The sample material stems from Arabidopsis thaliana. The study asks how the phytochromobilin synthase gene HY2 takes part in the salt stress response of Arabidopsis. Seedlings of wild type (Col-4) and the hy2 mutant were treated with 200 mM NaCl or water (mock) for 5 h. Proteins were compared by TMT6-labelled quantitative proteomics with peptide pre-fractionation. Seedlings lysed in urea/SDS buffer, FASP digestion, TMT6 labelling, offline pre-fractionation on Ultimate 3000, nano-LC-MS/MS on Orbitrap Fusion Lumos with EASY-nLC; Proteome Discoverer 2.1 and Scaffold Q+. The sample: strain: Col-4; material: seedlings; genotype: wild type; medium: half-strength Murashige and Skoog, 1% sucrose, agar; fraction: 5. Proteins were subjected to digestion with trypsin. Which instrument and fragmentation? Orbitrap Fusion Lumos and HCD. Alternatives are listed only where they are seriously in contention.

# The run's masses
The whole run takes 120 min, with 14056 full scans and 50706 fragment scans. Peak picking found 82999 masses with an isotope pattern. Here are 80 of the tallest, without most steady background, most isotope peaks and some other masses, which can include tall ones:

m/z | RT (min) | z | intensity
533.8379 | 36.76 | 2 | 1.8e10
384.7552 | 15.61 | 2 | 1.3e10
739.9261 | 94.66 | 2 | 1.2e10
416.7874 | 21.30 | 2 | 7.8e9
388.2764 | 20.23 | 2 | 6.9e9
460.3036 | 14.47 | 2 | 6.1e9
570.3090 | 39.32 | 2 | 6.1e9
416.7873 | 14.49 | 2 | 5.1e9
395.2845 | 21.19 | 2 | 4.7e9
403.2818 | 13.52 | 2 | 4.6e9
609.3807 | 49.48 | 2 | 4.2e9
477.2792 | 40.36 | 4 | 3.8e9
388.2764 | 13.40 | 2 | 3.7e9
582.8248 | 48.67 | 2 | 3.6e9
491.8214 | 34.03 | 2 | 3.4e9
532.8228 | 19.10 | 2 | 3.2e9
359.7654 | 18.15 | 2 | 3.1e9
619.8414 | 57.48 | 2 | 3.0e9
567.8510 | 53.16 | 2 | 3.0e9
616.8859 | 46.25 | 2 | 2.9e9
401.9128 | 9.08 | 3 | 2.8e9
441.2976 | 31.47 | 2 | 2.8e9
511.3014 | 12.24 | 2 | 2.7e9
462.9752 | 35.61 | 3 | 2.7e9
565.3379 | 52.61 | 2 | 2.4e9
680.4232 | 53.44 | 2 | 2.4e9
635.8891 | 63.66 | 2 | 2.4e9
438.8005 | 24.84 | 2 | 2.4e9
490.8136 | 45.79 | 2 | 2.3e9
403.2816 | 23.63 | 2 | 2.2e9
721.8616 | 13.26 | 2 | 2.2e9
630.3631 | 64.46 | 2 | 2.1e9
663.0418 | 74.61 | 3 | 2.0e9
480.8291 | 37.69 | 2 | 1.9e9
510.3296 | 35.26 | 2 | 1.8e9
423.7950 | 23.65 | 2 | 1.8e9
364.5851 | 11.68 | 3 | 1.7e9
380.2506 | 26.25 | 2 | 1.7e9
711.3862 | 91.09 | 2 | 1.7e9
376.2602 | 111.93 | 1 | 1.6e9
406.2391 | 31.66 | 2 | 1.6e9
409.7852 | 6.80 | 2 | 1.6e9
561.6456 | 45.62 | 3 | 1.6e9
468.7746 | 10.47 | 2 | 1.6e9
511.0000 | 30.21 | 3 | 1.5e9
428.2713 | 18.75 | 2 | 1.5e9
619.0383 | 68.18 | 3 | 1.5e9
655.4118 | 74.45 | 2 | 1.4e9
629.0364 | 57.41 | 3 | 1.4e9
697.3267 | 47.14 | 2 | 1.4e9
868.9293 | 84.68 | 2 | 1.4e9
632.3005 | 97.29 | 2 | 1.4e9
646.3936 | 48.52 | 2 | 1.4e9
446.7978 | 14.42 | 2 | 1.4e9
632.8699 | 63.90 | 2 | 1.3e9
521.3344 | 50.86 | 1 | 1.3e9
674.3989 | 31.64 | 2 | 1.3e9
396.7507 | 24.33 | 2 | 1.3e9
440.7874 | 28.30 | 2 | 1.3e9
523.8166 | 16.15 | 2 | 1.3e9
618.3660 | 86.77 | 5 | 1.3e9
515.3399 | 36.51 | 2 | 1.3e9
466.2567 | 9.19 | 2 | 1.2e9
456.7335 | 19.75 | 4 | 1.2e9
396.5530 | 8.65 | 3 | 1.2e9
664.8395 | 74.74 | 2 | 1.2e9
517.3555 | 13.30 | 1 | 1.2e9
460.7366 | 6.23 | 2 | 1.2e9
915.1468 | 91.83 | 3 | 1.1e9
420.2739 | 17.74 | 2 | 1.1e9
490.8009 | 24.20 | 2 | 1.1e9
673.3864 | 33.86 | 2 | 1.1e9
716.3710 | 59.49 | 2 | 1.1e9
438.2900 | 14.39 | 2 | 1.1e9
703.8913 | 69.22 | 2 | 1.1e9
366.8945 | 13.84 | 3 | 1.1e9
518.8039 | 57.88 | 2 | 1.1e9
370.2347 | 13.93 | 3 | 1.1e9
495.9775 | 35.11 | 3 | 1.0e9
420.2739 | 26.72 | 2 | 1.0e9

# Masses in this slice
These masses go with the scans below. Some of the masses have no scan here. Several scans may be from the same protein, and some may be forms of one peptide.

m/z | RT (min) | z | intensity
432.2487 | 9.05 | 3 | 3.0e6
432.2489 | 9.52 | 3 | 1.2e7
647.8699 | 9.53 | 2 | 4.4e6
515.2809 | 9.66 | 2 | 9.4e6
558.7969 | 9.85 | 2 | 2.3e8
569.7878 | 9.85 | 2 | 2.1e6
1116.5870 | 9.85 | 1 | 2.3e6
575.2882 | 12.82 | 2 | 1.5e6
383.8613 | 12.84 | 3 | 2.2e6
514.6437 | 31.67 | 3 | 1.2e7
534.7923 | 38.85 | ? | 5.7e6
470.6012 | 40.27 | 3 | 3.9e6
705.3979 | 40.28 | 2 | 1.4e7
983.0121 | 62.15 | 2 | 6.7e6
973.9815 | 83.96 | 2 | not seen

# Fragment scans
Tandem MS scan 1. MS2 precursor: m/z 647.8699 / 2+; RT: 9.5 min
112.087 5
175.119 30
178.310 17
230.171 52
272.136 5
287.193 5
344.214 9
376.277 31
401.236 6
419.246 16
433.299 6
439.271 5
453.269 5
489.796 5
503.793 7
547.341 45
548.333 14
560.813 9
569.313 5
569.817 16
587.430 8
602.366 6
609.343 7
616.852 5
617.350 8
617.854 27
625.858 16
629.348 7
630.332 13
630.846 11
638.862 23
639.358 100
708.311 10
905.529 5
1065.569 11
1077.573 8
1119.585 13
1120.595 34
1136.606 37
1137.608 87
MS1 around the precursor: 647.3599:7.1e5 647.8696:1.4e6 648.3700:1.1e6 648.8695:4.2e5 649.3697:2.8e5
Likeliest peptide: (+229.16)-K(+229.16)C(+57.02)SATNR (highly likely)
Peak annotations:
- y1 +R, 175.12
- y6, 708.31
- b1 +(+229.16)-K(+229.16), 587.43
- b4 +C(+57.02)SA, 905.53
- b4^2, 453.27
- b5^2 +T, 503.79
- b6^2 +N, 560.81
- y2-17, 272.14
- precursor-18^2, 638.86
- precursor-17^2, 639.36
- immonium R-17, 112.09
- cleaved tag, 230.17

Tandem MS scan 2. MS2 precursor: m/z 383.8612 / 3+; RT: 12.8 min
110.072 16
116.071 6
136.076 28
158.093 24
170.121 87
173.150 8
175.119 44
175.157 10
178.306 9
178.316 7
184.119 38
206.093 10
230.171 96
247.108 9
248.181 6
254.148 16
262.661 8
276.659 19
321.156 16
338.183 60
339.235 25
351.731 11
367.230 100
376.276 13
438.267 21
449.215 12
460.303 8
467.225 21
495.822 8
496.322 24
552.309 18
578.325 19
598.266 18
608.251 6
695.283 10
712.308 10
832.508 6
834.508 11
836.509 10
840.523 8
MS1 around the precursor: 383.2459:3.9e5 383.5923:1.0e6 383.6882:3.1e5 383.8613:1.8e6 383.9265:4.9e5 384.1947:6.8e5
Likeliest peptide: (+229.16)-HANMEYR (almost certain)
Peak annotations:
- y1 +R, 175.12
- y2 +Y, 338.18
- y3 +E, 467.23
- y4 +M, 598.27
- y5 +N, 712.31
- b1 +(+229.16)-H, 367.23
- b1^2, 184.12
- b2 +A, 438.27
- b3 +N, 552.31
- b3^2, 276.66
- y1-17, 158.09
- y2-17, 321.16
- y3-18, 449.22
- y5-17, 695.28
- a1, 339.24
- immonium H, 110.07
- immonium Y, 136.08
- cleaved tag, 230.17

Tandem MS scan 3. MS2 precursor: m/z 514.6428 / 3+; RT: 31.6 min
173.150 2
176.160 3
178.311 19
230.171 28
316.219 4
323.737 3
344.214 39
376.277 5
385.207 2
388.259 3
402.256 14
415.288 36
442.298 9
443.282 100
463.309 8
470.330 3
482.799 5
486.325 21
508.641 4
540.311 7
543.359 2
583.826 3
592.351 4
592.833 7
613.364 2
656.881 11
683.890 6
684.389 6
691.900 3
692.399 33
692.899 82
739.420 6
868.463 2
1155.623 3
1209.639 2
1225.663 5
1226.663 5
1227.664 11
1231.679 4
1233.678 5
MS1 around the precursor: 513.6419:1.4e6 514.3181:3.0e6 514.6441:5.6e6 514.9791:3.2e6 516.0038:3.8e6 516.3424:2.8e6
Likeliest peptide: (+229.16)-SK(+229.16)EFESK(+229.16) (highly likely)
Peak annotations:
- y1 +K(+229.16), 376.28
- y2 +S, 463.31
- y3 +E, 592.35
- y4 +F, 739.42
- y5 +E, 868.46
- y6^2 +K(+229.16), 613.36
- b3^2 +(+229.16)-SK(+229.16)E, 402.26
- b5^2 +FE, 540.31
- b6^2 +S, 583.83
- precursor-18^3, 508.64
- cleaved tag, 230.17

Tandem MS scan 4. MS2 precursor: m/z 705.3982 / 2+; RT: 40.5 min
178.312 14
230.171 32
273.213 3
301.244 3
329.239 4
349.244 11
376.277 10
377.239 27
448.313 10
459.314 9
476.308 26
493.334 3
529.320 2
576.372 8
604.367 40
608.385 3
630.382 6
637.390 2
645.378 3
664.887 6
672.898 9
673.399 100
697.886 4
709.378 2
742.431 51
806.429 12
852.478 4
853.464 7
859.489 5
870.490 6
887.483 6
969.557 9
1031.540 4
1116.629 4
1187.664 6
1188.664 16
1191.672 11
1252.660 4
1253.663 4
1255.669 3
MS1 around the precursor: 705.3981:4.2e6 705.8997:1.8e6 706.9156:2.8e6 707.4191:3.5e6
Likeliest peptide: (+229.16)-FVQPGEM(+15.99)K(+229.16) (almost certain)
Peak annotations:
- y1 +K(+229.16), 376.28
- y4 +GEM(+15.99), 709.38
- y5 +P, 806.43
- b1 +(+229.16)-F, 377.24
- b2 +V, 476.31
- b3 +Q, 604.37
- b6 +PGE, 887.48
- y2-64, 459.31
- y4-64, 645.38
- y5-64, 742.43
- y6-64, 870.49
- y7-64, 969.56
- a1, 349.24
- a2, 448.31
- a3, 576.37
- a6, 859.49
- precursor-64^2, 673.40
- cleaved tag, 230.17

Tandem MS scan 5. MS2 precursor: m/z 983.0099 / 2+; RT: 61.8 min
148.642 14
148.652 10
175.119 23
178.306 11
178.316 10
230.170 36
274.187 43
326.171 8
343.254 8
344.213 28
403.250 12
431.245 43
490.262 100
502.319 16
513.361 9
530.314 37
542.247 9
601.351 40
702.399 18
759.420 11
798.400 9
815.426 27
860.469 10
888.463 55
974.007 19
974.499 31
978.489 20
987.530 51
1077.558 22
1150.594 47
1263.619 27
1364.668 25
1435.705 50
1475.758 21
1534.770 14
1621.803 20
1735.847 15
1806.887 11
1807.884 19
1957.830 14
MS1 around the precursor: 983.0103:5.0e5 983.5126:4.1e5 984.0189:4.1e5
Likeliest peptide: (+229.16)-NSVATGEVYPLDSEVR (almost certain)
Peak annotations:
- y1 +R, 175.12
- y2 +V, 274.19
- y4 +SE, 490.26
- y7 +PLD, 815.43
- y8 +Y, 978.49
- y9 +V, 1077.56
- y11 +GE, 1263.62
- y12 +T, 1364.67
- y13 +A, 1435.71
- y14 +V, 1534.77
- y15 +S, 1621.80
- b1 +(+229.16)-N, 344.21
- b2 +S, 431.25
- b3 +V, 530.31
- b4 +A, 601.35
- b5 +T, 702.40
- b6 +G, 759.42
- b7 +E, 888.46
- b8 +V, 987.53
- b9 +Y, 1150.59
- b12 +PLD, 1475.76
- y7-17, 798.40
- a2, 403.25
- a3, 502.32
- a7, 860.47
- precursor-18^2, 974.01
- precursor-17^2, 974.50
- PLD internal, 326.17
- PLDSE internal, 542.25
- cleaved tag, 230.17

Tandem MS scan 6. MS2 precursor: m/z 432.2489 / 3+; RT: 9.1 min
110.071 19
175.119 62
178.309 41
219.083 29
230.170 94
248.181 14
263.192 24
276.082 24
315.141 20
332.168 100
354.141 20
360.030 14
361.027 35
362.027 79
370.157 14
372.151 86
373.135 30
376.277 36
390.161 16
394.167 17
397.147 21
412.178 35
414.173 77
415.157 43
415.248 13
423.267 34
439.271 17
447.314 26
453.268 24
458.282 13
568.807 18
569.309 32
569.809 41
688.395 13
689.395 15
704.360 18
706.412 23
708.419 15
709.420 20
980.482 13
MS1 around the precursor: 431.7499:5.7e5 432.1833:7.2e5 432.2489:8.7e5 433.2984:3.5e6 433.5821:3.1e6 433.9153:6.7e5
Likeliest peptide: (+229.16)-K(+229.16)C(+57.02)SATNR (highly likely)
Peak annotations:
- y1 +R, 175.12
- b4^2, 453.27
- cleaved tag, 230.17

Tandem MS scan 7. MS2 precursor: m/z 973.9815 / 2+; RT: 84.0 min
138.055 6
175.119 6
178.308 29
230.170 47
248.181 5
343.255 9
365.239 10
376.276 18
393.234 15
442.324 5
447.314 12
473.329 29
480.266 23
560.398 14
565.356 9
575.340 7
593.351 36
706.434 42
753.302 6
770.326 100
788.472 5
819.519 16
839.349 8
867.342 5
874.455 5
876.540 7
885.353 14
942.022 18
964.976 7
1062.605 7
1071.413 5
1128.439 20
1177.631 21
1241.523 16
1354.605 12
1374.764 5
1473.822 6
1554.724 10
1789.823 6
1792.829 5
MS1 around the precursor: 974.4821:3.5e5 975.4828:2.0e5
Likeliest peptide: (+229.16)-YSIIIGGEN(+0.98)FGC(+57.02)GSSR (almost certain)
Peak annotations:
- y1 +R, 175.12
- y7, 770.33
- y8 +N(+0.98), 885.35
- y10 +GE, 1071.41
- y11 +G, 1128.44
- y12 +I, 1241.52
- y13 +I, 1354.61
- y15 +SI, 1554.72
- b1 +(+229.16)-Y, 393.23
- b2 +S, 480.27
- b3 +I, 593.35
- b4 +I, 706.43
- b5 +I, 819.52
- b6 +G, 876.54
- b8 +GE, 1062.61
- b9 +N(+0.98), 1177.63
- y7-17, 753.30
- y8-18, 867.34
- b3-18, 575.34
- a1, 365.24
- a3, 565.36
- precursor-18^2, 964.98
- cleaved tag, 230.17

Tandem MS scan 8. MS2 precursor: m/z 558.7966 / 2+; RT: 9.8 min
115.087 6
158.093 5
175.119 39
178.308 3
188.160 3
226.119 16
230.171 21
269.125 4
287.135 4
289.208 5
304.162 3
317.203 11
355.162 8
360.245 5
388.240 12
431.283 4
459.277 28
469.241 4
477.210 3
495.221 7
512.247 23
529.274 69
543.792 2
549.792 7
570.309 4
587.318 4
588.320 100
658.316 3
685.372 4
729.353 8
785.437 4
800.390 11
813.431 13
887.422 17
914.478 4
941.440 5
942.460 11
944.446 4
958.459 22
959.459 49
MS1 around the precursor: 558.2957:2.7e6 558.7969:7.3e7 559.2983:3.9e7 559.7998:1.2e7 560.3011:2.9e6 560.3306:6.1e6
Likeliest peptide: (+229.16)-SAAEPQER (almost certain)
Peak annotations:
- y1 +R, 175.12
- y2 +E, 304.16
- y4 +PQ, 529.27
- y5 +E, 658.32
- y6 +A, 729.35
- y7 +A, 800.39
- b1 +(+229.16)-S, 317.20
- b2 +A, 388.24
- b3 +A, 459.28
- b4 +E, 588.32
- b5 +P, 685.37
- b6 +Q, 813.43
- y1-17, 158.09
- y2-17, 287.14
- y4-17, 512.25
- b4-18, 570.31
- a1, 289.21
- a2, 360.25
- a3, 431.28
- a6, 785.44
- precursor-18^2, 549.79
- PQ internal, 226.12
- EPQ internal, 355.16
- cleaved tag, 230.17

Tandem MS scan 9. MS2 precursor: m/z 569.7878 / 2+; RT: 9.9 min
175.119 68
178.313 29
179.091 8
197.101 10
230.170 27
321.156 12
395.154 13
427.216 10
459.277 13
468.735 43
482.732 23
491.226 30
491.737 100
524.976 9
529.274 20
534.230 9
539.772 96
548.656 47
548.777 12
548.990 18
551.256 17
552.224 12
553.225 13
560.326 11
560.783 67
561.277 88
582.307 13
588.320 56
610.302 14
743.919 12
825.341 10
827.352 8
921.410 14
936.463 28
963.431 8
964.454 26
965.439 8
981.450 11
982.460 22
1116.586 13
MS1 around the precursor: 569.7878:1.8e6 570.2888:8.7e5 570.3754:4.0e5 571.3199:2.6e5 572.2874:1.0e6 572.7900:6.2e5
Likeliest peptide: (+229.16)-SAAEPQER with a sodium ion in place of a proton (+21.982 Da); the site is not settled (less likely)
Peak annotations:
- y1 +R, 175.12
- y4 +PQE(+21.98), 551.26
- b3 +(+229.16)-SAA, 459.28
- b4 +E, 588.32
- b7 +PQE(+21.98), 964.45
- y4-17, 534.23
- a4, 560.33
- a7, 936.46
- precursor-18^2, 560.78
- precursor-17^2, 561.28
- cleaved tag, 230.17

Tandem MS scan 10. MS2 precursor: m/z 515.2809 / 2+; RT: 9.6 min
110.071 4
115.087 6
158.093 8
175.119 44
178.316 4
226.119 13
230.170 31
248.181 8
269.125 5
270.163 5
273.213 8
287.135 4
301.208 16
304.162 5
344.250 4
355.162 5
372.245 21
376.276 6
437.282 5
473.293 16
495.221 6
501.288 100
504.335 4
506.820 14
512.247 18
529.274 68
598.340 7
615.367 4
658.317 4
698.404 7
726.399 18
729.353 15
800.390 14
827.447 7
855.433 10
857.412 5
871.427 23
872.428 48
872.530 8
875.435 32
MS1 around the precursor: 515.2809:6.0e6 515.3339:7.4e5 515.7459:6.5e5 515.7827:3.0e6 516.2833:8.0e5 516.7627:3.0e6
Against scan 8, this peptide measures about 87.03 Da lighter. Shared peaks include scan 8's y1, y2, y4, y5 and y6. Shifted by that mass: that scan's b2 to 301.21 (b1 here), b3 to 372.25 (b2 here), b4 to 501.29 (b3 here), b5 to 598.34 (b4 here), b6 to 726.40 (b5 here).
Likeliest peptide: (+229.16)-AAEPQER (almost certain)
Peak annotations:
- y1 +R, 175.12
- y2 +E, 304.16
- y4 +PQ, 529.27
- y5 +E, 658.32
- y6 +A, 729.35
- b1 +(+229.16)-A, 301.21
- b2 +A, 372.25
- b3 +E, 501.29
- b4 +P, 598.34
- b5 +Q, 726.40
- y1-17, 158.09
- y2-17, 287.14
- y4-17, 512.25
- a1, 273.21
- a2, 344.25
- a3, 473.29
- a5, 698.40
- PQ internal, 226.12
- EPQ internal, 355.16
- cleaved tag, 230.17

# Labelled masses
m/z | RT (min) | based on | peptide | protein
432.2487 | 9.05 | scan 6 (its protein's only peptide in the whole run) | (+229.16)-K(+229.16)C(+57.02)SATNR | RPS21B (or a close relative) (rests on one peptide)
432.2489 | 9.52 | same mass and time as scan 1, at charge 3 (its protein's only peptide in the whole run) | (+229.16)-K(+229.16)C(+57.02)SATNR | RPS21B (or a close relative) (rests on one peptide)
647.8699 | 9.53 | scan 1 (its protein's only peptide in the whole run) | (+229.16)-K(+229.16)C(+57.02)SATNR | RPS21B (or a close relative) (rests on one peptide)
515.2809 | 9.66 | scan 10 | (+229.16)-AAEPQER | SSU1
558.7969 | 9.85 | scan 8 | (+229.16)-SAAEPQER | SSU1
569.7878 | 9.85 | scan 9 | (+229.16)-SAAEPQER with a sodium ion in place of a proton (+21.982 Da) (unlocalised) (only a guess) | SSU1, if the peptide is right
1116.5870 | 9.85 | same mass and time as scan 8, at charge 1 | (+229.16)-SAAEPQER | SSU1
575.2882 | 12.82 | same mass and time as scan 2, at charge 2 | (+229.16)-HANMEYR | PRP39-1
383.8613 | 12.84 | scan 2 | (+229.16)-HANMEYR | PRP39-1
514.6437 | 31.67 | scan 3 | (+229.16)-SK(+229.16)EFESK(+229.16) | PRP39-1
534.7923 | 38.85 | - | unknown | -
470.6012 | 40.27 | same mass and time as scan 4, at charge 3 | (+229.16)-FVQPGEM(+15.99)K(+229.16) | SSU1
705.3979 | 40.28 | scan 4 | (+229.16)-FVQPGEM(+15.99)K(+229.16) | SSU1
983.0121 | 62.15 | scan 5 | (+229.16)-NSVATGEVYPLDSEVR | SSU1
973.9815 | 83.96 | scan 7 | (+229.16)-YSIIIGGEN(+0.98)FGC(+57.02)GSSR | SSU1 (or a close relative)

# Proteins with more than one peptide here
- Scans 2 and 3: 2 peptides of Pre-mRNA-processing factor 39-1 (PRP39-1, Q93ZR3). These scans cover residues 332-338 and 471-477 of its 768 residues.
- Scans 4, 5, 7, 8 and 10: 5 peptides of 3-isopropylmalate dehydratase small subunit 1 (SSU1, Q9ZW85). These scans cover residues 60-67, 121-128, 131-146 and 173-188 of its 251 residues. 1 of the peptides could also come from a close relative. Scan 9 may belong here too.